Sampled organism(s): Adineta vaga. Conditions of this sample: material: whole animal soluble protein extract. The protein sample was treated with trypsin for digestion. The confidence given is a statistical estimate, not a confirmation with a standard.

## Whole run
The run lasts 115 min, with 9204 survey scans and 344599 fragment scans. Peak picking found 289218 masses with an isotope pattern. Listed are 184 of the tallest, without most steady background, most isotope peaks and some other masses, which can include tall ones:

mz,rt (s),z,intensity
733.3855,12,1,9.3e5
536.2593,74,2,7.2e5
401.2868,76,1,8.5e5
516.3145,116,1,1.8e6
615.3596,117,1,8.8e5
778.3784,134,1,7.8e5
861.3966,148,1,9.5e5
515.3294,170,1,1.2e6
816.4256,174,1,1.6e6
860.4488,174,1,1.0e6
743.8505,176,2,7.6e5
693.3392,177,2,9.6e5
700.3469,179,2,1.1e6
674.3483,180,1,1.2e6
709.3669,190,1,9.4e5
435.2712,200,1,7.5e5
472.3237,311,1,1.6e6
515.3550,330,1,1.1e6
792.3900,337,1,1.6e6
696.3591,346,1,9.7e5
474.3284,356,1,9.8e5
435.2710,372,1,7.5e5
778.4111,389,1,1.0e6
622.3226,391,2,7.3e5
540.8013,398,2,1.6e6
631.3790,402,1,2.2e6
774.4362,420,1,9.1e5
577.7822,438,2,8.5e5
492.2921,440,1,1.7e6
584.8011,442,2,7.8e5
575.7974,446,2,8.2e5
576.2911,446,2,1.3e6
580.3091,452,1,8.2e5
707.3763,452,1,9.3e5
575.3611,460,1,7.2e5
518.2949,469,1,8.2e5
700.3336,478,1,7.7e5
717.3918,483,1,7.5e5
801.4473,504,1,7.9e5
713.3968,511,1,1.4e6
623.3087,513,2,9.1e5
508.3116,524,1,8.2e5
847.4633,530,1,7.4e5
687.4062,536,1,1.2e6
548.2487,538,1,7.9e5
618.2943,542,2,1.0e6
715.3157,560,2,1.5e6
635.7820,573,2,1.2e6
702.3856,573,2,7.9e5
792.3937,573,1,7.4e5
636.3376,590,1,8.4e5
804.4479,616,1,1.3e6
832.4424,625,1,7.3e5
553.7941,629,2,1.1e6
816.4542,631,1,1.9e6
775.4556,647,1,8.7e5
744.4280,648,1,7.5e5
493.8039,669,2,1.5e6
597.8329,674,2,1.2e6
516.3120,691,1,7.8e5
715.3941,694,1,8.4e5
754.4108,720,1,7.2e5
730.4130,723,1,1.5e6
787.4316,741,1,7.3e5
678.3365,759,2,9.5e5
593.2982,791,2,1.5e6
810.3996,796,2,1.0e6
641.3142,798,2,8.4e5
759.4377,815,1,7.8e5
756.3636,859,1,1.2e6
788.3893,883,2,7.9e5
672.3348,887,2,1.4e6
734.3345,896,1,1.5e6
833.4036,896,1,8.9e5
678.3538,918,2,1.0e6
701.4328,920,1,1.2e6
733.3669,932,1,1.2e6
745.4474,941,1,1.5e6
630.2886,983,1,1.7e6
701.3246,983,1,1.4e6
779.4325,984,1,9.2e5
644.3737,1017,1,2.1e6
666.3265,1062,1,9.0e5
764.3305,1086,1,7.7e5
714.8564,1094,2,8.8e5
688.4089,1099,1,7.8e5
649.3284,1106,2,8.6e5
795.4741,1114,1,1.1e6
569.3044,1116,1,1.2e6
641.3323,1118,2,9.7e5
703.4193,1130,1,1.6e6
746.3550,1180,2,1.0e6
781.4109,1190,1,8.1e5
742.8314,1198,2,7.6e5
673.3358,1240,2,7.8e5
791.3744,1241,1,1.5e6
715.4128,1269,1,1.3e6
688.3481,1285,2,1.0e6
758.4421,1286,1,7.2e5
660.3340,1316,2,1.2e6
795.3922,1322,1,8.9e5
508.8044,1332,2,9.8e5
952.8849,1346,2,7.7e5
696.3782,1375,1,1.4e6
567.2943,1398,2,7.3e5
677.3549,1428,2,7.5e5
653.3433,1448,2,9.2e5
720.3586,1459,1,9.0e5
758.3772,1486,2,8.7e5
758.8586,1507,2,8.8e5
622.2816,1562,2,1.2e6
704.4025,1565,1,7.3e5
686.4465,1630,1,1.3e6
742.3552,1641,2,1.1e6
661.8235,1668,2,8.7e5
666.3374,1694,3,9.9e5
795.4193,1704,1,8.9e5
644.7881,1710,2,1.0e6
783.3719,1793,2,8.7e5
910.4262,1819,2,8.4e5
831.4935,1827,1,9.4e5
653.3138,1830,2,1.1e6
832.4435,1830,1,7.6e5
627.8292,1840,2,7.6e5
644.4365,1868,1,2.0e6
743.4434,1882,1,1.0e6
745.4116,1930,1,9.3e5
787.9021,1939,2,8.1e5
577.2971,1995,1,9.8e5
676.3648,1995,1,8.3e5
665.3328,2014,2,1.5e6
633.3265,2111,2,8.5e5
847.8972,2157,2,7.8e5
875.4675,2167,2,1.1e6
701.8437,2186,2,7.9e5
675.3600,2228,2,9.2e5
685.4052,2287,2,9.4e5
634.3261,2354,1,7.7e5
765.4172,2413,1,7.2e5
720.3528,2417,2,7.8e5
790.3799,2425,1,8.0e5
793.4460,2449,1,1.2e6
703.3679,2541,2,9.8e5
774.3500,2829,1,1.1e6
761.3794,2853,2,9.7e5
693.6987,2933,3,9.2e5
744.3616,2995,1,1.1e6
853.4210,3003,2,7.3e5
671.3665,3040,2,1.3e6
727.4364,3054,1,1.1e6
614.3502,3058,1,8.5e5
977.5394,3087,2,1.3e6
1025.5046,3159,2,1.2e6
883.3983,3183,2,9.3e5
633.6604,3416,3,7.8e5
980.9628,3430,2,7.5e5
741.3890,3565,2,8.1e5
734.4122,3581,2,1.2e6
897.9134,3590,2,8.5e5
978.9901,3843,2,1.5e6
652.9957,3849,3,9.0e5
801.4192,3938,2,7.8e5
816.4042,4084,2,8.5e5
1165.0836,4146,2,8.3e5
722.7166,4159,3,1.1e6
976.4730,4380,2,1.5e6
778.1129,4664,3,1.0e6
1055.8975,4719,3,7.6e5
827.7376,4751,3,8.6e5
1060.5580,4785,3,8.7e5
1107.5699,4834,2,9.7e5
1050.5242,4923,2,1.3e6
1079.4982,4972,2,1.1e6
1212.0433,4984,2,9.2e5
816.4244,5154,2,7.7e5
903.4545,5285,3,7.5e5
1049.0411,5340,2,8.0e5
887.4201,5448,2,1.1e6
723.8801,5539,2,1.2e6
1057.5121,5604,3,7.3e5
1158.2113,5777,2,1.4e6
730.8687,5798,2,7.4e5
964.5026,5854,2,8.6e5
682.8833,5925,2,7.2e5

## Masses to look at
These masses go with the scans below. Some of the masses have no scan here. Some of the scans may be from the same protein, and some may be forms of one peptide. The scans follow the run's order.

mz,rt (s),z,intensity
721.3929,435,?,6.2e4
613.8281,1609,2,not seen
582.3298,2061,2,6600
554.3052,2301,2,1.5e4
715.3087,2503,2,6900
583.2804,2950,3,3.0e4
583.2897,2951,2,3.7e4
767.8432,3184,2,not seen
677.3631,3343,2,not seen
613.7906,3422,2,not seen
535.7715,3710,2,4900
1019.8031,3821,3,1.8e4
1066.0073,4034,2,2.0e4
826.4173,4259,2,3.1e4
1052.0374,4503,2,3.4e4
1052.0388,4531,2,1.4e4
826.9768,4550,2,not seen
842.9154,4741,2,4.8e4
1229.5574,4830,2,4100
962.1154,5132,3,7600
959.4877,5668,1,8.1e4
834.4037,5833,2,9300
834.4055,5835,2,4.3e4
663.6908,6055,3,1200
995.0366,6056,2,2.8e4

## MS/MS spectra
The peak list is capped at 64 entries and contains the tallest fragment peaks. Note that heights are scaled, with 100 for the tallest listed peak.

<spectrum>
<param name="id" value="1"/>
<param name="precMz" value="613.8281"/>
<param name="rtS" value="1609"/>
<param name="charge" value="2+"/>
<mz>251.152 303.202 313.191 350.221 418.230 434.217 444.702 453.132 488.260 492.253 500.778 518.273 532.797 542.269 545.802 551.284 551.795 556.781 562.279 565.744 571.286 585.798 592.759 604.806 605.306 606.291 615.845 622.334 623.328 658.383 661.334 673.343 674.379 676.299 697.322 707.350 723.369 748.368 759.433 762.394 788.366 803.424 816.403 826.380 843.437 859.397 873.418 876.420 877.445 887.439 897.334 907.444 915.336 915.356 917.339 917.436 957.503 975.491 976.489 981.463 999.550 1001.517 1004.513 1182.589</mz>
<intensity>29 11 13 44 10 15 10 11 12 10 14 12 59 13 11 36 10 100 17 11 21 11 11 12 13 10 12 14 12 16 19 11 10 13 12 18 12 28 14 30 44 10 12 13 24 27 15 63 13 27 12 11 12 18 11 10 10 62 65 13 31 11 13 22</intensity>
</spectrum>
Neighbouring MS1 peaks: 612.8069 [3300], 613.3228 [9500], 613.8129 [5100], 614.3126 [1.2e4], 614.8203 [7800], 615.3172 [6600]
What it could be:
  IHVQSGWDGVK via the M+1 peak - very high
Source protein: Ras-related protein Rab-39B (EDS130_LOCUS4072, A0A813RT25, Adineta ricciae)
Peaks accounted for: {"b2+": 251.15, "y3+": 303.20, "b3+": 350.22, "y4+": 418.23, "y10++": 556.78, "p-NH3++": 604.81, "b6-NH3+": 605.31, "b6+": 622.33, "y6+": 661.33, "y7+": 748.37, "y8-NH3+": 859.40, "y8+": 876.42, "y9+": 975.49, "y9+ M+1": 976.49}

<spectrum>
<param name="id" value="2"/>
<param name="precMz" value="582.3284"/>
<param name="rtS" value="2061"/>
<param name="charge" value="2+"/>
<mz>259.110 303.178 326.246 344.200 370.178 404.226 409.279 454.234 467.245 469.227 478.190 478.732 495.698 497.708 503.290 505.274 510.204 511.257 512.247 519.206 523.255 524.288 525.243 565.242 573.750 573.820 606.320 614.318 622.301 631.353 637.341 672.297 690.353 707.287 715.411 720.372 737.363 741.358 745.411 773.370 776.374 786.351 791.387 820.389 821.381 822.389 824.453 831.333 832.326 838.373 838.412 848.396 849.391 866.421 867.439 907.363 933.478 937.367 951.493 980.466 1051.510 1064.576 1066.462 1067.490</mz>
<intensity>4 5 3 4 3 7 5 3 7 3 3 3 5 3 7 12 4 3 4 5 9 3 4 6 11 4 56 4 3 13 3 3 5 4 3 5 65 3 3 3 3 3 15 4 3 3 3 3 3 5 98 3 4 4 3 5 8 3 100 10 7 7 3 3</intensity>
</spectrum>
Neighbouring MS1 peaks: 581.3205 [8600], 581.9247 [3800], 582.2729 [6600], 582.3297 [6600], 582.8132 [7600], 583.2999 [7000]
What it could be:
  VILTMTTTQR - very high
Source protein: Uncharacterized protein (IZO911_LOCUS31010, A0A814ZQW1, Adineta steineri)
Peaks accounted for: {"y2+": 303.18, "b3+": 326.25, "y3+": 404.23, "b4-H2O+": 409.28, "y8-H2O++": 467.25, "y4+": 505.27, "p-NH3++": 573.82, "y5+": 606.32, "y6+": 737.36, "y7-H2O+": 820.39, "y7-NH3+": 821.38, "y7-NH3+ M+1": 822.39, "y7+": 838.41, "y8-H2O+": 933.48, "y8+": 951.49, "y9+": 1064.58}

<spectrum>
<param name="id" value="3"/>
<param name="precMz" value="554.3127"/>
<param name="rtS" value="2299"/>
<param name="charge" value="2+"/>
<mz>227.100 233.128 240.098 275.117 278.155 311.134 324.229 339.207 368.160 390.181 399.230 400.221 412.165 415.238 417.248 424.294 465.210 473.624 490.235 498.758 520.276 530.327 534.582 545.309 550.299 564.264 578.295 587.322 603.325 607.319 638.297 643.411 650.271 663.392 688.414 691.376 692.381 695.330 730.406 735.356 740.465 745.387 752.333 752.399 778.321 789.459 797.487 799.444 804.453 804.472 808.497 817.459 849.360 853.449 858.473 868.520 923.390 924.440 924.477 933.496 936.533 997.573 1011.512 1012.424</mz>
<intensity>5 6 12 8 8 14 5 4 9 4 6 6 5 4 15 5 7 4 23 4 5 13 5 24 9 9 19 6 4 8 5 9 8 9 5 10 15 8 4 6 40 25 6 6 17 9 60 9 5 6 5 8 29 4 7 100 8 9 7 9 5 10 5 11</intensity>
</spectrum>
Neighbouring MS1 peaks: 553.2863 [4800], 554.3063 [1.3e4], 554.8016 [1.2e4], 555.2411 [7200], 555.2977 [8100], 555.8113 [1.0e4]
What it could be:
  QE[Dehydrated]AGPLIIER - high
Source protein: Uncharacterized protein (IZO911_LOCUS31010, A0A814ZQW1, Adineta steineri)
Peaks accounted for: {"b2+": 240.10, "b3+": 311.13, "internal PLI": 324.23, "b4+": 368.16, "y3-H2O+": 399.23, "y3-NH3+": 400.22, "y3+": 417.25, "b5+": 465.21, "y4+": 530.33, "p-H2O++": 545.31, "a6+": 550.30, "b6+": 578.30, "y5+": 643.41, "b7+": 691.38, "y6+": 740.47, "y7+": 797.49, "b8+": 804.45, "y8+": 868.52, "b9+": 933.50}

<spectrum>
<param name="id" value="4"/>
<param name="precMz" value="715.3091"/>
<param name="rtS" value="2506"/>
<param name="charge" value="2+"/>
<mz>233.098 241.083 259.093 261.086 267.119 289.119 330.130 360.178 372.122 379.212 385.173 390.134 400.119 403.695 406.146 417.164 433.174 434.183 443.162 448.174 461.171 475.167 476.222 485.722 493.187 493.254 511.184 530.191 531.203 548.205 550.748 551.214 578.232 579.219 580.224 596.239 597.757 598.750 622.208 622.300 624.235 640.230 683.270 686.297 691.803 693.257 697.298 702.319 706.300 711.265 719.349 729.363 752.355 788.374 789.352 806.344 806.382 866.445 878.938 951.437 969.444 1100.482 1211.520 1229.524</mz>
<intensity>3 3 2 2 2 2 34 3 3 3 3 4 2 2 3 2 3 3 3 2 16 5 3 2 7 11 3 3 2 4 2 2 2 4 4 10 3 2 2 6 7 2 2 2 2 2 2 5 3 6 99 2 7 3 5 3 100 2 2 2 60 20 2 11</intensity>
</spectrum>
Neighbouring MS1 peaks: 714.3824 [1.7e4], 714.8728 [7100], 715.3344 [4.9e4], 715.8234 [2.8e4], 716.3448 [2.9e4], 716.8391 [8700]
What it could be:
  AEEMYSPENFGR - very high
Source protein: Uncharacterized protein (IZO911_LOCUS31010, A0A814ZQW1, Adineta steineri)
Peaks accounted for: {"internal EE-H2O": 241.08, "internal EE": 259.09, "b3+": 330.13, "y6++": 360.18, "internal EEM-H2O": 372.12, "y3+": 379.21, "internal EEM": 390.13, "y7++": 403.70, "a4+": 433.17, "b4-H2O+": 443.16, "b4+": 461.17, "y4-NH3+": 476.22, "y4+": 493.25, "internal EMYS": 511.18, "y9++": 550.75, "a5+": 596.24, "y5+": 622.30, "b5+": 624.24, "a6+": 683.27, "b6-H2O+": 693.26, "y6-NH3+": 702.32, "p-H2O++": 706.30, "b6+": 711.27, "y6+": 719.35, "y7-H2O+": 788.37, "y7-NH3+": 789.35, "y7+": 806.38, "y8-H2O+": 951.44, "y8+": 969.44, "y9+": 1100.48, "y10-H2O+": 1211.52, "y10+": 1229.52}

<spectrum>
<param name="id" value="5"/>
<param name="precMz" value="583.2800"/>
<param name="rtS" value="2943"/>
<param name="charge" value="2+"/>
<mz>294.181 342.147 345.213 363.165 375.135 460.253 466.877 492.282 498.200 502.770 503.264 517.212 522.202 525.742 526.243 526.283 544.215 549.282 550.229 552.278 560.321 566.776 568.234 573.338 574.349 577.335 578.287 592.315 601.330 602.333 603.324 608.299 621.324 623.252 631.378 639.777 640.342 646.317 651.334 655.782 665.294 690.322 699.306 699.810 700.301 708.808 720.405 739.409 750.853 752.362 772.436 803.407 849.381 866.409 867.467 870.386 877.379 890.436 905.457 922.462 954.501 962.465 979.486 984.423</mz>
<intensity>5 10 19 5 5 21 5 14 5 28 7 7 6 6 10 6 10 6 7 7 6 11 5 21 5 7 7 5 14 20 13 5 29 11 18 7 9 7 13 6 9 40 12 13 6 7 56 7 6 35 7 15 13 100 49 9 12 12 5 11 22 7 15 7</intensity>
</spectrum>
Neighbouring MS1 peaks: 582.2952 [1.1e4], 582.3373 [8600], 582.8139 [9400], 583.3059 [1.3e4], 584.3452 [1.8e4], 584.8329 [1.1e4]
What it could be:
  DAINMEFTPK - very high
Source protein: Uncharacterized protein (IZO911_LOCUS31010, A0A814ZQW1, Adineta steineri)
Peaks accounted for: {"y3+": 345.21, "internal NME": 375.14, "y4+": 492.28, "internal NMEF": 522.20, "y5+": 621.32, "y6+": 752.36, "y7-NH3+": 849.38, "y7+": 866.41, "y8-NH3+": 962.47, "y8+": 979.49}

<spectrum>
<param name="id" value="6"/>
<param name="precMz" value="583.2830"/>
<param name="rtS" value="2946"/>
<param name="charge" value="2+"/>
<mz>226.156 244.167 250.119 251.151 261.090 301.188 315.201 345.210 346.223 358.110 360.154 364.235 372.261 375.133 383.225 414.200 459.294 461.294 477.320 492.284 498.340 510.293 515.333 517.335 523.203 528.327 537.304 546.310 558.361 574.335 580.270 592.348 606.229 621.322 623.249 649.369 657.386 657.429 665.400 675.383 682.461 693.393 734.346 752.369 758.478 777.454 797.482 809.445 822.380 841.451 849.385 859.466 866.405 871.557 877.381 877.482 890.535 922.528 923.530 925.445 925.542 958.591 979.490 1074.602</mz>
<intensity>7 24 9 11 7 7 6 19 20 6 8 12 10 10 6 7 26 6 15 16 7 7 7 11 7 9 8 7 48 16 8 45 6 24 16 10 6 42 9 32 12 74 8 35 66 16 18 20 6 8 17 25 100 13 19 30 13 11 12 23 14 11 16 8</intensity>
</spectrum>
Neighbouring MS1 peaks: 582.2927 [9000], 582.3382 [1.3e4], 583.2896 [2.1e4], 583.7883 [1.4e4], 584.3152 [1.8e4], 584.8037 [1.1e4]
The same precursor as scan 5 and at about the same time. Recurring here: that scan's y3+, y4+, y5+, y6+, y7+ and y8+.
What it could be:
  DAINMEFTPK - very high
Source protein: Uncharacterized protein (IZO911_LOCUS31010, A0A814ZQW1, Adineta steineri)
Peaks accounted for: {"y2-H2O+": 226.16, "y2+": 244.17, "y3+": 345.21, "internal NME": 375.13, "b4+": 414.20, "y4+": 492.28, "y5+": 621.32, "y6-H2O+": 734.35, "y6+": 752.37, "y7-NH3+": 849.39, "y7+": 866.41, "y8+": 979.49}

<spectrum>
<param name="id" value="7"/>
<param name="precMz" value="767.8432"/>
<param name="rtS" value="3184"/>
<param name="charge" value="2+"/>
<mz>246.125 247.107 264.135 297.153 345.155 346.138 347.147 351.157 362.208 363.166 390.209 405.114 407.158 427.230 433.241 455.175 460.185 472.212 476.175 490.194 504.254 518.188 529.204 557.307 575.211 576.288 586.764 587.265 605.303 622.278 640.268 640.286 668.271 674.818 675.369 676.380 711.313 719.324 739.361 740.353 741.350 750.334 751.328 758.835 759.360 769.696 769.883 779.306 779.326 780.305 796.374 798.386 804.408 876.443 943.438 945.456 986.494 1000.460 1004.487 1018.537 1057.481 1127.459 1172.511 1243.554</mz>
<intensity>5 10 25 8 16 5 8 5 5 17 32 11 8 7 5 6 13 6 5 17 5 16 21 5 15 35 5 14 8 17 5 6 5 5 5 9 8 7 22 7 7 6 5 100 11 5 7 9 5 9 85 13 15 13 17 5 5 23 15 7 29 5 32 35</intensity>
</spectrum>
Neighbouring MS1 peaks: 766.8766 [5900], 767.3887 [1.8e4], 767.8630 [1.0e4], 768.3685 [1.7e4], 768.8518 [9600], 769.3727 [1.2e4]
What it could be:
  EFSNGGFGYWTNR - very high
Source protein: a variant or close relative of Uncharacterized protein (IZO911_LOCUS31010, A0A814ZQW1, Adineta steineri)
Peaks accounted for: {"b3-H2O+": 346.14, "y3+": 390.21, "b4-H2O+": 460.19, "b5-NH3+": 518.19, "b6-NH3+": 575.21, "y4+": 576.29, "y5+": 739.36, "p-H2O++": 758.84, "b8-NH3+": 779.31, "y6+": 796.37, "y7+": 943.44, "y8+": 1000.46, "y9+": 1057.48, "b10-H2O+": 1127.46}

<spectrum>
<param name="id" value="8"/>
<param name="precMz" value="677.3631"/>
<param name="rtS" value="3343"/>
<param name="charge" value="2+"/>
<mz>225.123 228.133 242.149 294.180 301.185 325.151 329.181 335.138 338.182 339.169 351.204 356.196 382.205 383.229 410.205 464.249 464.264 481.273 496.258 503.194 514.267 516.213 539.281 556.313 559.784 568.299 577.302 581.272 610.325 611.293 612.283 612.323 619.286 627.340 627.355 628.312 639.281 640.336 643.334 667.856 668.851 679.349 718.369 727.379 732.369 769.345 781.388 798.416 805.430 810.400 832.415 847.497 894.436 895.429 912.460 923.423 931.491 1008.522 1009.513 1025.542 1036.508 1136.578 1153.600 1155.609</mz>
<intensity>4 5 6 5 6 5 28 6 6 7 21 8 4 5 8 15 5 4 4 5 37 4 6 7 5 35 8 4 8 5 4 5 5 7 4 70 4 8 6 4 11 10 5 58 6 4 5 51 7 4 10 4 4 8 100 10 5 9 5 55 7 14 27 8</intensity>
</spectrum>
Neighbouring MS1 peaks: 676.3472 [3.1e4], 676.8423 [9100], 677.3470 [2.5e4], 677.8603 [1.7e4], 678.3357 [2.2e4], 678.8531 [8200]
What it could be:
  SLQLNAVNYGFK - very high
Source protein: Uncharacterized protein (IZO911_LOCUS31010, A0A814ZQW1, Adineta steineri)
Peaks accounted for: {"internal LN": 228.13, "internal LQ": 242.15, "y2+": 294.18, "a3+": 301.19, "b3+": 329.18, "internal NYG": 335.14, "y3+": 351.20, "internal QLN": 356.20, "y4-H2O+": 496.26, "y4+": 514.27, "b5-NH3+": 539.28, "b5+": 556.31, "y10++": 577.30, "b6-NH3+": 610.33, "y5-NH3+": 611.29, "b6+": 627.34, "y5+": 628.31, "p-NH3++": 668.85, "y6+": 727.38, "y7-NH3+": 781.39, "y7+": 798.42, "y8-NH3+": 895.43, "y8+": 912.46, "y9-NH3+": 1008.52, "y9+": 1025.54, "y10-NH3+": 1136.58, "y10+": 1153.60}

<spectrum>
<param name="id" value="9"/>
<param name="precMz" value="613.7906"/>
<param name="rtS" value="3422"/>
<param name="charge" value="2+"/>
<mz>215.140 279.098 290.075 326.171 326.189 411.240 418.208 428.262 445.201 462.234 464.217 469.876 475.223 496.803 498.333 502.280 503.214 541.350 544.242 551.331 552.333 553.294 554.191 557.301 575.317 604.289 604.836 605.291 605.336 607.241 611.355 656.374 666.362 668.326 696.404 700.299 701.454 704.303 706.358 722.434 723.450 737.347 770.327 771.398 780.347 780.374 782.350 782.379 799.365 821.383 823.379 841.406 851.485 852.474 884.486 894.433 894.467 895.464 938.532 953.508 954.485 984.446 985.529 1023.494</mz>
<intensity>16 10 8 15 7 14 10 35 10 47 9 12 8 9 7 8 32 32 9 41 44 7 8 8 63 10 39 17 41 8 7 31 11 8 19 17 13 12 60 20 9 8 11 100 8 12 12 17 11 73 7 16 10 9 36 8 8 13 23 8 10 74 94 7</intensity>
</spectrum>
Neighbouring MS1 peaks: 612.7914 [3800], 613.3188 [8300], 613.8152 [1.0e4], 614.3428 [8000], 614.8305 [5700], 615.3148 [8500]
What it could be:
  EIYDMLTEGR - very high
Source protein: Ras-related protein Rab-39B (EDS130_LOCUS4072, A0A813RT25, Adineta ricciae)
Peaks accounted for: {"a2+": 215.14, "y4-NH3+": 445.20, "y4+": 462.23, "internal MLTE": 475.22, "b4-H2O+": 503.21, "y5-H2O+": 557.30, "y5+": 575.32, "y6+": 706.36, "y7+": 821.38, "y8+": 984.45}

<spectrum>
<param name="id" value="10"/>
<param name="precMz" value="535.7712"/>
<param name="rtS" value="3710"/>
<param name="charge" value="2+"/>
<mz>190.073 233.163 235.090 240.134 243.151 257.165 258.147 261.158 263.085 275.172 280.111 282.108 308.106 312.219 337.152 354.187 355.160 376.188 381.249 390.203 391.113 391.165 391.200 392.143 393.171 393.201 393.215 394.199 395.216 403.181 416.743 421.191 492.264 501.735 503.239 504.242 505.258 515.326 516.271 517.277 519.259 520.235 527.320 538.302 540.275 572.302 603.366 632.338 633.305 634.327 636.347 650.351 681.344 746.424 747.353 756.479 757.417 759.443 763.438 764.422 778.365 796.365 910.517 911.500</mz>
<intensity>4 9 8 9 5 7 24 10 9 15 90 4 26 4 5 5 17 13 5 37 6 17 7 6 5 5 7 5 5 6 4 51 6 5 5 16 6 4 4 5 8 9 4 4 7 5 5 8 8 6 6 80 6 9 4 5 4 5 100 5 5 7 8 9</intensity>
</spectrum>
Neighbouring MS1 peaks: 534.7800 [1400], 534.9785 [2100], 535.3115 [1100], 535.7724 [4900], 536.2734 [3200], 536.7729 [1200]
What it could be:
  C[Carbamidomethyl]FLLFDQK - high
Source protein: Uncharacterized protein (IZO911_LOCUS31010, A0A814ZQW1, Adineta steineri)
Peaks accounted for: {"internal FL-CO": 233.16, "y2-NH3+": 258.15, "internal FL": 261.16, "y2+": 275.17, "a2+": 280.11, "b2+": 308.11, "internal LFD": 376.19, "y3+": 390.20, "internal FDQ": 391.17, "a3+": 393.20, "b3-H2O+": 403.18, "b3+": 421.19, "b4-H2O+": 516.27, "y4-H2O+": 519.26, "y4-NH3+": 520.24, "y5-H2O+": 632.34, "y5+": 650.35, "b5+": 681.34, "y6+": 763.44, "b6-H2O+": 778.37, "b6+": 796.37, "y7+": 910.52}

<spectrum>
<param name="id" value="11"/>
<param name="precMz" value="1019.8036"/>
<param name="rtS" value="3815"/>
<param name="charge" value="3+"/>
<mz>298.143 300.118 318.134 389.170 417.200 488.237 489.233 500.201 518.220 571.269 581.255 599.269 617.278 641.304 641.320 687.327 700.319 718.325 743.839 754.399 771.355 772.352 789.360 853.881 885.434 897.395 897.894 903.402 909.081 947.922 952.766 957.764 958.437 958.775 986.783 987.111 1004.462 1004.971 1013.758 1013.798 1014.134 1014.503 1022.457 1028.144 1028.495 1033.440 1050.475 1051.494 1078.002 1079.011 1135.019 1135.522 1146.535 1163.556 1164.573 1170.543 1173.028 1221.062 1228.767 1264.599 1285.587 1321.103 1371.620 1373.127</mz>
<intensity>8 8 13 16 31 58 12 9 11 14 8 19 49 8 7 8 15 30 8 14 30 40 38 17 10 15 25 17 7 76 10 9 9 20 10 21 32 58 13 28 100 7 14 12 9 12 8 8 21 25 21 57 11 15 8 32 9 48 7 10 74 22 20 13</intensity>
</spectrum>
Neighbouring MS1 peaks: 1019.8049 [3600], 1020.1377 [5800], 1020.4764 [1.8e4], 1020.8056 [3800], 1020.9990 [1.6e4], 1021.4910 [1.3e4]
What it could be:
  VSETAETANFITSYGDDGQSVMLHSNQR - very high
Source protein: a variant or close relative of Uncharacterized protein (IZO911_LOCUS31010, A0A814ZQW1, Adineta steineri)
Peaks accounted for: {"b3-H2O+": 298.14, "internal SETA": 389.17, "b4+": 417.20, "b5+": 488.24, "b6-H2O+": 599.27, "b6+": 617.28, "y5+": 641.30, "b7-H2O+": 700.32, "b7+": 718.33, "y13++": 743.84, "y6+": 754.40, "b8-H2O+": 771.36, "y14++": 772.35, "b8+": 789.36, "y15++": 853.88, "y7+": 885.43, "y16++": 897.40, "y16++ M+1": 897.89, "b9+": 903.40, "y17++": 947.92, "y26+++": 957.76, "y27+++": 986.78, "y27+++ M+1": 987.11, "y18++": 1004.46, "y18++ M+1": 1004.97, "p-H2O+++": 1013.80, "p-NH3+++": 1014.13, "b10-NH3+": 1033.44, "b10+": 1050.48, "y19++": 1078.00, "y20++": 1135.02, "b11-NH3+": 1146.54, "b11+": 1163.56, "y21++": 1170.54, "y22++": 1221.06, "b12+": 1264.60, "y23++": 1285.59, "b25++": 1321.10, "y12+": 1371.62}

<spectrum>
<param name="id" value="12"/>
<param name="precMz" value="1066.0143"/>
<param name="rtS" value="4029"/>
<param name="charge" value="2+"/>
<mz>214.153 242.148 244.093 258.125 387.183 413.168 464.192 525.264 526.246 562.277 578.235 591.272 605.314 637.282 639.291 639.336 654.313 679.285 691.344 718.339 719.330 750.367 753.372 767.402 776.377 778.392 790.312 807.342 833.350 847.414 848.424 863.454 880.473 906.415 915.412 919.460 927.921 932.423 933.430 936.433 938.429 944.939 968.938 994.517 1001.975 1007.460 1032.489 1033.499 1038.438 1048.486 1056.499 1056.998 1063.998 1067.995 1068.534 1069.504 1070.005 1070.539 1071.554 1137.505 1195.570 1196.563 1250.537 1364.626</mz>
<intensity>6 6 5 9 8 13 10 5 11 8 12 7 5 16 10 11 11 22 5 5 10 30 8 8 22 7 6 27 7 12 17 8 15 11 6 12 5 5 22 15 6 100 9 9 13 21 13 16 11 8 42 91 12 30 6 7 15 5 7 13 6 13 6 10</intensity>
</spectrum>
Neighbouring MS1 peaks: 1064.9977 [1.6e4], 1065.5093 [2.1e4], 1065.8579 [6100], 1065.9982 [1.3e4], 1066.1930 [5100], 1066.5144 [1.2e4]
What it could be:
  ELPGEELINETVQTNC[Carbamidomethyl]ER - high
Source protein: Uncharacterized protein (IZO911_LOCUS31010, A0A814ZQW1, Adineta steineri)
Peaks accounted for: {"internal NE": 244.09, "internal PGEE": 413.17, "y3+": 464.19, "b5+": 526.25, "y4+": 578.24, "b6-H2O+": 637.28, "internal PGEELI": 639.34, "y5+": 679.29, "b7-H2O+": 750.37, "y6-NH3+": 790.31, "y6+": 807.34, "b8-H2O+": 863.45, "y7+": 906.42, "y16-NH3++": 936.43, "y16++": 944.94, "y8+": 1007.46, "p-H2O++": 1057.00, "y10+": 1250.54}

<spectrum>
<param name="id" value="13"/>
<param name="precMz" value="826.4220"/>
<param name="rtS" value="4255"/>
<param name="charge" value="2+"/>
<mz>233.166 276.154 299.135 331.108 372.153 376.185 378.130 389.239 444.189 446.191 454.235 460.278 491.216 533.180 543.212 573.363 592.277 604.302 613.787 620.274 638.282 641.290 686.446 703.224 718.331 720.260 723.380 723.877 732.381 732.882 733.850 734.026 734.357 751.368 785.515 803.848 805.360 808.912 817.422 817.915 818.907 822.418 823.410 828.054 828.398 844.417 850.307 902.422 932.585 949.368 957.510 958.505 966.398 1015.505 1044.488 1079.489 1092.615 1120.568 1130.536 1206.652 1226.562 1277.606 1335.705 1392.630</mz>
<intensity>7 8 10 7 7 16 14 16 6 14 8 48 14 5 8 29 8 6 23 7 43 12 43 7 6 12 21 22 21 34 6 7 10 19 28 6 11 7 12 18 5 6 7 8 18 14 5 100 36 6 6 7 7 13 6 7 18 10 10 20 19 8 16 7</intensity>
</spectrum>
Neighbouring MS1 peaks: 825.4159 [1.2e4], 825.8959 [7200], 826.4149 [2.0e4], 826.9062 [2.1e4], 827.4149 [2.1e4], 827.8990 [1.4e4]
What it could be:
  STQENC[Carbamidomethyl]FVLIALEK - low
  STQENC[Carbamidomethyl]FVLLALEK - low
Source protein: Uncharacterized protein (IZO911_LOCUS31010, A0A814ZQW1, Adineta steineri)
Peaks accounted for under the best match: {"y2+": 276.15, "b3-H2O+": 299.14, "internal QEN": 372.15, "y3+": 389.24, "b4+": 446.19, "y4+": 460.28, "b5-NH3+": 543.21, "y5+": 573.36, "y6+": 686.45, "b6-NH3+": 703.22, "b6+": 720.26, "y12-H2O++": 723.38, "y12-NH3++": 723.88, "y12++": 732.38, "y12++ M+1": 732.88, "y7+": 785.52, "p-H2O++": 817.42, "p-NH3++": 817.92, "b7-NH3+": 850.31, "y8+": 932.59, "b8-NH3+": 949.37, "b8+": 966.40, "b9+": 1079.49, "y9+": 1092.62, "y10+": 1206.65, "y11+": 1335.71}

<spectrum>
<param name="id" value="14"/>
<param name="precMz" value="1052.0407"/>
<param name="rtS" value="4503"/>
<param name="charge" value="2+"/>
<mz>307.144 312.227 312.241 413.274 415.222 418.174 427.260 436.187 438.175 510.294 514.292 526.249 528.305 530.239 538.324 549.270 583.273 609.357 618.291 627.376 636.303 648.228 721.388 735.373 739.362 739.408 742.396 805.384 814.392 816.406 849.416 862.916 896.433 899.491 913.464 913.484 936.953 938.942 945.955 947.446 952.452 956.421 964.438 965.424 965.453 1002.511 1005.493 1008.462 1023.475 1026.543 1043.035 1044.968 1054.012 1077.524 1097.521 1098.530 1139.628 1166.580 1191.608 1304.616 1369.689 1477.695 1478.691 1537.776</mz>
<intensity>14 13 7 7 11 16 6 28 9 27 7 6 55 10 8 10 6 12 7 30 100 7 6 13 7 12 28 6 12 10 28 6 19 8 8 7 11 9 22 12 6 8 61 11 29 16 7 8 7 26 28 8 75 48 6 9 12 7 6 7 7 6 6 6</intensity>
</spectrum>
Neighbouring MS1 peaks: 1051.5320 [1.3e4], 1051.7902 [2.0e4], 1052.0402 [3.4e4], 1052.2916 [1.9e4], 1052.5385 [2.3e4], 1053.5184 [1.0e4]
What it could be:
  VIVTDVDGNLIDNVSVE[Methyl]C[Carbamidomethyl]K - very low
Source protein: a variant or close relative of Uncharacterized protein (IZO911_LOCUS31010, A0A814ZQW1, Adineta steineri), if the peptide is right
Peaks accounted for: {"y2+": 307.14, "b3+": 312.23, "b4+": 413.27, "internal VTDV": 415.22, "b5-H2O+": 510.29, "b5+": 528.31, "y4+": 549.27, "b6-H2O+": 609.36, "y5-H2O+": 618.29, "b6+": 627.38, "y5+": 636.30, "y6+": 735.37, "b7+": 742.40, "y7+": 849.42, "y16++": 896.43, "b9+": 913.46, "y17-H2O++": 936.95, "y17++": 945.96, "y8+": 964.44, "y18++": 1002.51, "b10+": 1026.54, "p-H2O++": 1043.04, "y9+": 1077.52, "b11+": 1139.63, "b15-NH3+": 1537.78}

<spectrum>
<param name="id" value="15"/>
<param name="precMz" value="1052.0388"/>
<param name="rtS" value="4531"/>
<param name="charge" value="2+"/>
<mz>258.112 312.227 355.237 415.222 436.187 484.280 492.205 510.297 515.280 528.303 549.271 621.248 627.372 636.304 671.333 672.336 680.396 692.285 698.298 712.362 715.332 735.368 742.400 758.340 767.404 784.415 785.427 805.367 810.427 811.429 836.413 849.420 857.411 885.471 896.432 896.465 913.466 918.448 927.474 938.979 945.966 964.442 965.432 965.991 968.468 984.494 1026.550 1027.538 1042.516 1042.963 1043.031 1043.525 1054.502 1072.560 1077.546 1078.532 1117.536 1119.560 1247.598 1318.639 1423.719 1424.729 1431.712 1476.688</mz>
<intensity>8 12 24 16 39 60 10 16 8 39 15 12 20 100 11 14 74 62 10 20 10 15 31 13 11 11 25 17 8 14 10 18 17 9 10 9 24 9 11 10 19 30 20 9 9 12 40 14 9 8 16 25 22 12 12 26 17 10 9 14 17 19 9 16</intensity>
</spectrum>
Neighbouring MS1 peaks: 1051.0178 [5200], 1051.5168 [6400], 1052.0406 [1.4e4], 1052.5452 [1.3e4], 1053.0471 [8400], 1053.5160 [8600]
What it could be:
  VIVTDVDGNLIDNVSVE[Methyl]C[Carbamidomethyl]K - low
Source protein: a variant or close relative of Uncharacterized protein (IZO911_LOCUS31010, A0A814ZQW1, Adineta steineri), if the peptide is right
Peaks accounted for: {"b3+": 312.23, "internal VTDV": 415.22, "b5-H2O+": 510.30, "b5+": 528.30, "y4+": 549.27, "b6+": 627.37, "y5+": 636.30, "y12-H2O++": 672.34, "y6+": 735.37, "b7+": 742.40, "y7+": 849.42, "a9+": 885.47, "y16++": 896.43, "b9+": 913.47, "y17++": 945.97, "y8+": 964.44, "b10+": 1026.55, "p-H2O++": 1043.03, "p-NH3++": 1043.53, "y9+": 1077.55, "y13+": 1476.69}

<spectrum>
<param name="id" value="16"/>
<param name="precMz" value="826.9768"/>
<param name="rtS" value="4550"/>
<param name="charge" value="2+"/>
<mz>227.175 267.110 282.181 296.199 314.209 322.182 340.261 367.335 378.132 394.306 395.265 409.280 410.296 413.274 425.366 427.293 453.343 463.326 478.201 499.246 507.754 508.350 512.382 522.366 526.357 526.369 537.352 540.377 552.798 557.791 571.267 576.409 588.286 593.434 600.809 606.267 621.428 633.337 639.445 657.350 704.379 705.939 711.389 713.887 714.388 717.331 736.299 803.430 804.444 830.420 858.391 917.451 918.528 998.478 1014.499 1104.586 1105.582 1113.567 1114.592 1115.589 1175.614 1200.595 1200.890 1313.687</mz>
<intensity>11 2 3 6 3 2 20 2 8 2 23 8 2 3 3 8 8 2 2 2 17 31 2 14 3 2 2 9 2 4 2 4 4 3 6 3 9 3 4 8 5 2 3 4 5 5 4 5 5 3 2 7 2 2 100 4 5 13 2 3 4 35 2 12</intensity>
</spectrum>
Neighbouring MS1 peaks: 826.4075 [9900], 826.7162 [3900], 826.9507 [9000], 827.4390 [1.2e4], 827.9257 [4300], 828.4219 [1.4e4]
What it could be:
  LLLISVPSIEHEFR - low
  LLIISVPSIEHEFR - low
Source protein: NAD(P)-binding domain-containing protein (EDS130_LOCUS37239, A0A815MLG6, Adineta ricciae)
Peaks accounted for under the best match: {"b2+": 227.18, "internal EH": 267.11, "internal LIS-H2O": 296.20, "internal LIS": 314.21, "y2+": 322.18, "b3+": 340.26, "internal LISV": 413.27, "internal LLIS": 427.29, "b4+": 453.34, "y8-NH3++": 499.25, "y8++": 507.75, "a5+": 512.38, "b5-H2O+": 522.37, "b5+": 540.38, "y4-NH3+": 571.27, "y4+": 588.29, "y10++": 600.81, "b6-H2O+": 621.43, "b6+": 639.45, "y11++": 657.35, "y12++": 713.89, "y12++ M+1": 714.39, "y5+": 717.33, "y6+": 830.42, "y7+": 917.45, "y8+": 1014.50, "y9+": 1113.57, "y10+": 1200.60, "y11+": 1313.69}

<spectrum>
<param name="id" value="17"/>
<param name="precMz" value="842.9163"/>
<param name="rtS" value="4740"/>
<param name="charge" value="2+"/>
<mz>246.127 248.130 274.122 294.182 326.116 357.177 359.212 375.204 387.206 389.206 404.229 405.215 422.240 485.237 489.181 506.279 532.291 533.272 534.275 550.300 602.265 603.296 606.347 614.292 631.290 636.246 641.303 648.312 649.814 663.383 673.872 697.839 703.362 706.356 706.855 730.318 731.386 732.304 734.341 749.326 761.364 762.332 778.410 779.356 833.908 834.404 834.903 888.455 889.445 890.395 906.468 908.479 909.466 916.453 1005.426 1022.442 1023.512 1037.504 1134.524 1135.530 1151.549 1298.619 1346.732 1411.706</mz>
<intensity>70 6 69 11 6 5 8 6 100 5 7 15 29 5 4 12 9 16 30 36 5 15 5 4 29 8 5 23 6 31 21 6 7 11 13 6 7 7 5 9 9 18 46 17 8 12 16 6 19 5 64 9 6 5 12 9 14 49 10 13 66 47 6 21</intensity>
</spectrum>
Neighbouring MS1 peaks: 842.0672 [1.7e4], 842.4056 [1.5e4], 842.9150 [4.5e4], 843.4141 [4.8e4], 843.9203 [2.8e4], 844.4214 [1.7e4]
What it could be:
  C[Carbamidomethyl]LLFNMQDIQQFK - very high
Source protein: a variant or close relative of Uncharacterized protein (IZO911_LOCUS31010, A0A814ZQW1, Adineta steineri)
Peaks accounted for: {"a2+": 246.13, "b2+": 274.12, "y2+": 294.18, "internal QDI": 357.18, "a3+": 359.21, "internal LFN": 375.20, "b3+": 387.21, "y3-H2O+": 404.23, "y3-NH3+": 405.22, "y3+": 422.24, "internal QDIQ": 485.24, "a4+": 506.28, "y4-H2O+": 532.29, "y4-NH3+": 533.27, "b4+": 534.28, "y4+": 550.30, "b5-NH3+": 631.29, "y10-NH3++": 641.30, "b5+": 648.31, "y10++": 649.81, "y5+": 663.38, "y11-NH3++": 697.84, "y11++": 706.36, "y11++ M+1": 706.86, "b6-NH3+": 762.33, "y6+": 778.41, "b6+": 779.36, "p-H2O++": 833.91, "p-NH3++": 834.40, "p-NH3++ M+1": 834.90, "y7-H2O+": 888.46, "y7-NH3+": 889.45, "b7-NH3+": 890.40, "y7+": 906.47, "b8-NH3+": 1005.43, "b8+": 1022.44, "y8+": 1037.50, "y9-NH3+": 1134.52, "b9+": 1135.53, "y9+": 1151.55, "y10+": 1298.62, "y11+": 1411.71}

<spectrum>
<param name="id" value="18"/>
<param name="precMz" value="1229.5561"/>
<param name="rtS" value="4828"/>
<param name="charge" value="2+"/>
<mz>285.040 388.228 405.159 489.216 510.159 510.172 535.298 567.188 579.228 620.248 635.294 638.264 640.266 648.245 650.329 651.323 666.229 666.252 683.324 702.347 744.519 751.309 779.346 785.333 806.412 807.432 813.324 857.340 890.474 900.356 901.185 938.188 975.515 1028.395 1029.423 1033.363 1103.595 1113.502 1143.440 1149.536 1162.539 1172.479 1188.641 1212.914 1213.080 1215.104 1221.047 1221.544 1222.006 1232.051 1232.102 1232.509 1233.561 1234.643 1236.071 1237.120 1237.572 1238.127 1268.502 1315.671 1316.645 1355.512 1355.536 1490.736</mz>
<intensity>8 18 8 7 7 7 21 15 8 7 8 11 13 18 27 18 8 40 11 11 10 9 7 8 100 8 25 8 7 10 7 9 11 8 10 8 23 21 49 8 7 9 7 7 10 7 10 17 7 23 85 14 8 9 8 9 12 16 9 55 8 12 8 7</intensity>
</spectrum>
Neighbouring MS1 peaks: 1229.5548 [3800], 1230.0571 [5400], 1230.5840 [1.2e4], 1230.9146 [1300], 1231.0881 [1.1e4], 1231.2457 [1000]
What it could be:
  SFC[Carbamidomethyl]DGVFSQDPDPTVGVDFNVR - very high
Source protein: Ras-related protein Rab-39B (EDS130_LOCUS4072, A0A813RT25, Adineta ricciae)
Peaks accounted for: {"y3+": 388.23, "b4+": 510.16, "y4+": 535.30, "b5+": 567.19, "a6+": 638.26, "b6-H2O+": 648.25, "y5+": 650.33, "b6+": 666.25, "a7+": 785.33, "y7+": 806.41, "b7+": 813.32, "b8+": 900.36, "b9+": 1028.40, "y10+": 1103.60, "b10+": 1143.44, "p-NH3++": 1221.05, "p-NH3++ M+1": 1221.54, "y12+": 1315.67, "b12+": 1355.51}

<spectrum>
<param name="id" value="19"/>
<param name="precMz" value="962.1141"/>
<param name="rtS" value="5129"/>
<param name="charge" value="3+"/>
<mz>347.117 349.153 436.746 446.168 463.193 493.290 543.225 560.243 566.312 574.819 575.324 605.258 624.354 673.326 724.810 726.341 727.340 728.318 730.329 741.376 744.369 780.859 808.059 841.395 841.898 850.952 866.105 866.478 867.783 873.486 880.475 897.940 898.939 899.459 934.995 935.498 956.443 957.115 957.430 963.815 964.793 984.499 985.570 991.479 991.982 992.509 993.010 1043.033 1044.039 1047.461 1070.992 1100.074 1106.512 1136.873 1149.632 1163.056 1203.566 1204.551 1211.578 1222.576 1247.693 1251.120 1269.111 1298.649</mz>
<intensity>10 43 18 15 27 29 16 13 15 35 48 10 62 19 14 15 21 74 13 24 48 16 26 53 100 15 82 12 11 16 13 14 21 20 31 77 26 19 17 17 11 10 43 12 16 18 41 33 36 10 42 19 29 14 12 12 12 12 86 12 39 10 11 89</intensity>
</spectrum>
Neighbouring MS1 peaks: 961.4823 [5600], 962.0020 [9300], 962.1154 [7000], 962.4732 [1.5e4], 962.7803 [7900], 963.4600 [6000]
What it could be:
  SNFNPLAC[Carbamidomethyl]WVPSSATNSTGHVSFEFK - low
Source protein: Uncharacterized protein (IZO911_LOCUS31010, A0A814ZQW1, Adineta steineri), if the peptide is right
Peaks accounted for: {"b3+": 349.15, "b4-NH3+": 446.17, "b4+": 463.19, "b5-NH3+": 543.23, "b5+": 560.24, "b6+": 673.33, "b7-NH3+": 727.34, "b7+": 744.37, "y17++": 897.94, "p-NH3+++": 956.44, "y19++": 1070.99, "y20++": 1106.51, "y21++": 1163.06, "y22++": 1211.58, "b23-H2O++": 1222.58}

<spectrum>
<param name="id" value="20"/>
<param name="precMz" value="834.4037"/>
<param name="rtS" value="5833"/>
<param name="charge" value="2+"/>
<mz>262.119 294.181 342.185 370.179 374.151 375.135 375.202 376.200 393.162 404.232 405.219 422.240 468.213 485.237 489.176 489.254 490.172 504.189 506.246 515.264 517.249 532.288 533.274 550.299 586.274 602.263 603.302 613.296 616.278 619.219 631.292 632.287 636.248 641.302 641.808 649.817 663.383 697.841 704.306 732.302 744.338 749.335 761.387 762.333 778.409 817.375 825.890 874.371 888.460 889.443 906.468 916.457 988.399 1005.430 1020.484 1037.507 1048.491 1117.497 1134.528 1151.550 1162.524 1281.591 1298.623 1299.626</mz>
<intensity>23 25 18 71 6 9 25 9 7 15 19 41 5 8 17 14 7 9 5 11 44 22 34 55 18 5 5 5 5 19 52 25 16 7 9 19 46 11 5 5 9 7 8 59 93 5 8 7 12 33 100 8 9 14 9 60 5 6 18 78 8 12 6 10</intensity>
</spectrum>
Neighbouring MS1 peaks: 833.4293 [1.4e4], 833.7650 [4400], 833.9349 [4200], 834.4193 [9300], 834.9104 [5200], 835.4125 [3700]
Compared with scan 17, this peptide measures about 17.03 Da lighter. Recurring here: that scan's y4+, y5+, y6+, y7+, y8+, y9+, y10+ and y10++. Shifted by that mass: scan 17's b3+ to 370.18, b4+ to 517.25, b5+ to 631.29, b6+ to 762.33.
What it could be:
  C[Pyro-carbamidomethyl]LLFNMQDIQQFK - moderate
Source protein: a variant or close relative of Uncharacterized protein (IZO911_LOCUS31010, A0A814ZQW1, Adineta steineri), if the peptide is right
Peaks accounted for: {"internal FN": 262.12, "y2+": 294.18, "a3+": 342.19, "b3+": 370.18, "internal NMQ": 374.15, "internal MQD": 375.14, "internal LFN": 375.20, "internal FNM": 393.16, "y3-H2O+": 404.23, "y3+": 422.24, "internal QDIQ": 485.24, "internal NMQD": 489.18, "a4+": 489.25, "internal LFNM": 506.25, "b4+": 517.25, "y4-H2O+": 532.29, "y4-NH3+": 533.27, "y4+": 550.30, "b5+": 631.29, "y10-NH3++": 641.30, "y10-NH3++ M+1": 641.81, "y10++": 649.82, "y5+": 663.38, "y11-NH3++": 697.84, "y6-NH3+": 761.39, "b6+": 762.33, "y6+": 778.41, "p-NH3++": 825.89, "y7-H2O+": 888.46, "y7-NH3+": 889.44, "y7+": 906.47, "b8-NH3+": 988.40, "y8-NH3+": 1020.48, "y8+": 1037.51, "y9-NH3+": 1134.53, "y9+": 1151.55, "y10-NH3+": 1281.59, "y10+": 1298.62, "y10+ M+1": 1299.63}

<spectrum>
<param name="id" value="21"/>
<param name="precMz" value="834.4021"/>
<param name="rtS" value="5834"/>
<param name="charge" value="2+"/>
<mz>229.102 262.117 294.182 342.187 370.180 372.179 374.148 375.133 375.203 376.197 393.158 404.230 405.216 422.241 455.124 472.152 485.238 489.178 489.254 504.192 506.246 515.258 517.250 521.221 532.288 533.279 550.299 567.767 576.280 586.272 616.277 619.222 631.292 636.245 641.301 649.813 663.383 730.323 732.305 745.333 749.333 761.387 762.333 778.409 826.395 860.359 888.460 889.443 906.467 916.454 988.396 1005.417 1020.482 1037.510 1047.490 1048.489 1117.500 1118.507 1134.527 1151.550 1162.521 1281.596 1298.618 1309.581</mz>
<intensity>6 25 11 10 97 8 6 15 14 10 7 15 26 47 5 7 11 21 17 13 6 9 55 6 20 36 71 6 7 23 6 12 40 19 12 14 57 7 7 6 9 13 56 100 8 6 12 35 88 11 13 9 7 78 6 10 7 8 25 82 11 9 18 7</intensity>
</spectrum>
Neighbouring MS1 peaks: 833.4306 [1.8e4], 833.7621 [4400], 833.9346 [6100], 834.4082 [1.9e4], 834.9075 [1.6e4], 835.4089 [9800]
Against scan 17, the neutral mass is about 17.03 Da lighter. The peaks in common include scan 17's y4+, y5+, y6+, y7+, y8+, y9+, y10+ and y10++. Shifted by that mass: that scan's b3+ to 370.18, b4+ to 517.25, b5+ to 631.29, b6+ to 762.33, b8+ to 1005.42.
What it could be:
  C[Pyro-carbamidomethyl]LLFNMQDIQQFK - moderate
Source protein: a variant or close relative of Uncharacterized protein (IZO911_LOCUS31010, A0A814ZQW1, Adineta steineri), if the peptide is right
Peaks accounted for: {"a2+": 229.10, "internal FN": 262.12, "y2+": 294.18, "a3+": 342.19, "b3+": 370.18, "internal NMQ": 374.15, "internal MQD": 375.13, "internal LFN": 375.20, "internal FNM": 393.16, "y3-H2O+": 404.23, "y3-NH3+": 405.22, "y3+": 422.24, "internal QDIQ": 485.24, "internal NMQD": 489.18, "a4+": 489.25, "internal LFNM": 506.25, "b4+": 517.25, "internal FNMQ": 521.22, "y4-H2O+": 532.29, "y4+": 550.30, "y9-NH3++": 567.77, "y9++": 576.28, "b5+": 631.29, "y10-NH3++": 641.30, "y10++": 649.81, "y5+": 663.38, "y6-NH3+": 761.39, "b6+": 762.33, "y6+": 778.41, "y7-H2O+": 888.46, "y7-NH3+": 889.44, "y7+": 906.47, "b8-NH3+": 988.40, "b8+": 1005.42, "y8-NH3+": 1020.48, "y8+": 1037.51, "b9+": 1118.51, "y9-NH3+": 1134.53, "y9+": 1151.55, "y10-NH3+": 1281.60, "y10+": 1298.62}

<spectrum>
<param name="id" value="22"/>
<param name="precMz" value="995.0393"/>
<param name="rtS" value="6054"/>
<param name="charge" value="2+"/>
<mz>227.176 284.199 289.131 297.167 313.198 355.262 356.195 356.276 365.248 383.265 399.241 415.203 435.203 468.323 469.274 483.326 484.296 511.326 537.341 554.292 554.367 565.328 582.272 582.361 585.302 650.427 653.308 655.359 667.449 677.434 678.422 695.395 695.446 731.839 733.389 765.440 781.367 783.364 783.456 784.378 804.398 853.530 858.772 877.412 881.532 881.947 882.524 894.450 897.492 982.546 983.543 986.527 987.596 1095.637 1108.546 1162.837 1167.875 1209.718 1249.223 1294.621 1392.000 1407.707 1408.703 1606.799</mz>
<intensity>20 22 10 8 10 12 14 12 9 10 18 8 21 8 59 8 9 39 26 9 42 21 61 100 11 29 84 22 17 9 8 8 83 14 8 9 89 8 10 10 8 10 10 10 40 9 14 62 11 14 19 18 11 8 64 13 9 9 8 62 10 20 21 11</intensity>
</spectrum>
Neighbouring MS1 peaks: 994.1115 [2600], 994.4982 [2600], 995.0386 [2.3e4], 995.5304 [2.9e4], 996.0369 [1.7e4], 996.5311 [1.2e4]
What it could be:
  LLGVQALWDVLQAFQC[Carbamidomethyl]K - very high
Source protein: a variant or close relative of Uncharacterized protein (IZO911_LOCUS31010, A0A814ZQW1, Adineta steineri)
Peaks accounted for: {"b2+": 227.18, "b3+": 284.20, "y2-H2O+": 289.13, "internal GVQA": 356.20, "b4+": 383.27, "y3+": 435.20, "a5+": 483.33, "b5+": 511.33, "a6+": 554.37, "y4+": 582.27, "b6+": 582.36, "y5+": 653.31, "a7+": 667.45, "b7-H2O+": 677.43, "b7-NH3+": 678.42, "b7+": 695.45, "y6+": 781.37, "a8+": 853.53, "b8+": 881.53, "y15++": 881.95, "y7+": 894.45, "p-NH3++": 986.53, "y9+": 1108.55, "y10+": 1294.62, "y11+": 1407.71, "y11+ M+1": 1408.70, "y13+": 1606.80}

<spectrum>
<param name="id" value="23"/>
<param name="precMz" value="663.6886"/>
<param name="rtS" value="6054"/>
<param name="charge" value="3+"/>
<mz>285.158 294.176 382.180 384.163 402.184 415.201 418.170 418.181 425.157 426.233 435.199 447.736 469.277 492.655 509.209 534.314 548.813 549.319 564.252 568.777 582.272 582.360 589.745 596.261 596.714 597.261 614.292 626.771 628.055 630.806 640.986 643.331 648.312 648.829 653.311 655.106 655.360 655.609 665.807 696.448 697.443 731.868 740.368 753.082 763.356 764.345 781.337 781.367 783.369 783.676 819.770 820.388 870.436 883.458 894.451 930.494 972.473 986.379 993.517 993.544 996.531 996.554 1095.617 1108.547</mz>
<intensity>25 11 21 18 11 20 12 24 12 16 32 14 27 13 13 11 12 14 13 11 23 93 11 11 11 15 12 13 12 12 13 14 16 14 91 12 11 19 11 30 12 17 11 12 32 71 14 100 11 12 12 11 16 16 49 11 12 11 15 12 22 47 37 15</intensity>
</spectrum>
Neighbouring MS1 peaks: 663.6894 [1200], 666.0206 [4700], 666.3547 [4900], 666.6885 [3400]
The same neutral mass as scan 22, at another charge and at about the same time. Recurring here: scan 22's b6+, y3+, y4+, y5+, y6+, y7+ and y9+.
What it could be:
  LLGVQALWDVLQAFQC[Carbamidomethyl]K - very high
Source protein: a variant or close relative of Uncharacterized protein (IZO911_LOCUS31010, A0A814ZQW1, Adineta steineri)
Peaks accounted for: {"internal GVQ": 285.16, "internal LWD": 415.20, "y3-NH3+": 418.18, "y3+": 435.20, "y7++": 447.74, "y4+": 582.27, "b6+": 582.36, "y5+": 653.31, "y6-NH3+": 764.35, "y6+": 781.37, "y7+": 894.45, "y8+": 993.52, "b9+": 996.55, "b10+": 1095.62, "y9+": 1108.55}

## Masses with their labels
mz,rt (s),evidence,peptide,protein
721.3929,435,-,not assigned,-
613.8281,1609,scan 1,IHVQSGWDGVK via the M+1 peak,Ras-related protein Rab-39B (A0A813RT25)
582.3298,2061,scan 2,VILTMTTTQR,Uncharacterized protein (A0A814ZQW1)
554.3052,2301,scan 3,QE[Dehydrated]AGPLIIER,Uncharacterized protein (A0A814ZQW1)
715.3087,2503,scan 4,AEEMYSPENFGR,Uncharacterized protein (A0A814ZQW1)
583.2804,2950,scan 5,DAINMEFTPK,Uncharacterized protein (A0A814ZQW1)
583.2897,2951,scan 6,DAINMEFTPK,Uncharacterized protein (A0A814ZQW1)
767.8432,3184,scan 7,EFSNGGFGYWTNR,a variant or close relative of Uncharacterized protein (A0A814ZQW1)
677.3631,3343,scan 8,SLQLNAVNYGFK,Uncharacterized protein (A0A814ZQW1)
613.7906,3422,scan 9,EIYDMLTEGR,Ras-related protein Rab-39B (A0A813RT25)
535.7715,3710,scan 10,C[Carbamidomethyl]FLLFDQK,Uncharacterized protein (A0A814ZQW1)
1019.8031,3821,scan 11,VSETAETANFITSYGDDGQSVMLHSNQR,a variant or close relative of Uncharacterized protein (A0A814ZQW1)
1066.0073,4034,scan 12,ELPGEELINETVQTNC[Carbamidomethyl]ER,Uncharacterized protein (A0A814ZQW1)
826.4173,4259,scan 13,STQENC[Carbamidomethyl]FVLIALEK (I or L uncertain),Uncharacterized protein (A0A814ZQW1)
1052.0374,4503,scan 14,VIVTDVDGNLIDNVSVE[Methyl]C[Carbamidomethyl]K (only a guess),"a variant or close relative of Uncharacterized protein (A0A814ZQW1), if the peptide is right"
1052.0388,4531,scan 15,VIVTDVDGNLIDNVSVE[Methyl]C[Carbamidomethyl]K (only a guess),"a variant or close relative of Uncharacterized protein (A0A814ZQW1), if the peptide is right"
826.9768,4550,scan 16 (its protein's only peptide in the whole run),LLLISVPSIEHEFR (I or L uncertain),NAD(P)-binding domain-containing protein (A0A815MLG6) (rests on one peptide)
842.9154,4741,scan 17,C[Carbamidomethyl]LLFNMQDIQQFK,a variant or close relative of Uncharacterized protein (A0A814ZQW1)
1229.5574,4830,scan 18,SFC[Carbamidomethyl]DGVFSQDPDPTVGVDFNVR,Ras-related protein Rab-39B (A0A813RT25)
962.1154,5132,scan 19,SNFNPLAC[Carbamidomethyl]WVPSSATNSTGHVSFEFK (uncertain),"Uncharacterized protein (A0A814ZQW1), if the peptide is right"
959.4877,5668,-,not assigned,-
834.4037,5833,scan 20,C[Pyro-carbamidomethyl]LLFNMQDIQQFK (uncertain),"a variant or close relative of Uncharacterized protein (A0A814ZQW1), if the peptide is right"
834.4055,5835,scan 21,C[Pyro-carbamidomethyl]LLFNMQDIQQFK (uncertain),"a variant or close relative of Uncharacterized protein (A0A814ZQW1), if the peptide is right"
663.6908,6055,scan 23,LLGVQALWDVLQAFQC[Carbamidomethyl]K,a variant or close relative of Uncharacterized protein (A0A814ZQW1)
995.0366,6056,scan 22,LLGVQALWDVLQAFQC[Carbamidomethyl]K,a variant or close relative of Uncharacterized protein (A0A814ZQW1)

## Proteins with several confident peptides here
- Scans 1, 9 and 18: 3 peptides of Ras-related protein Rab-39B (EDS130_LOCUS4072, A0A813RT25, Adineta ricciae). These scans cover residues 29-50 and 172-192 of its 222 residues.
- Scans 2, 3, 4, 5, 6, 7, 8, 10, 11, 12, 13, 17, 22 and 23: 12 peptides of Uncharacterized protein (IZO911_LOCUS31010, A0A814ZQW1, Adineta steineri) or of its close relatives. Scans 14, 15, 19, 20 and 21 may belong here too.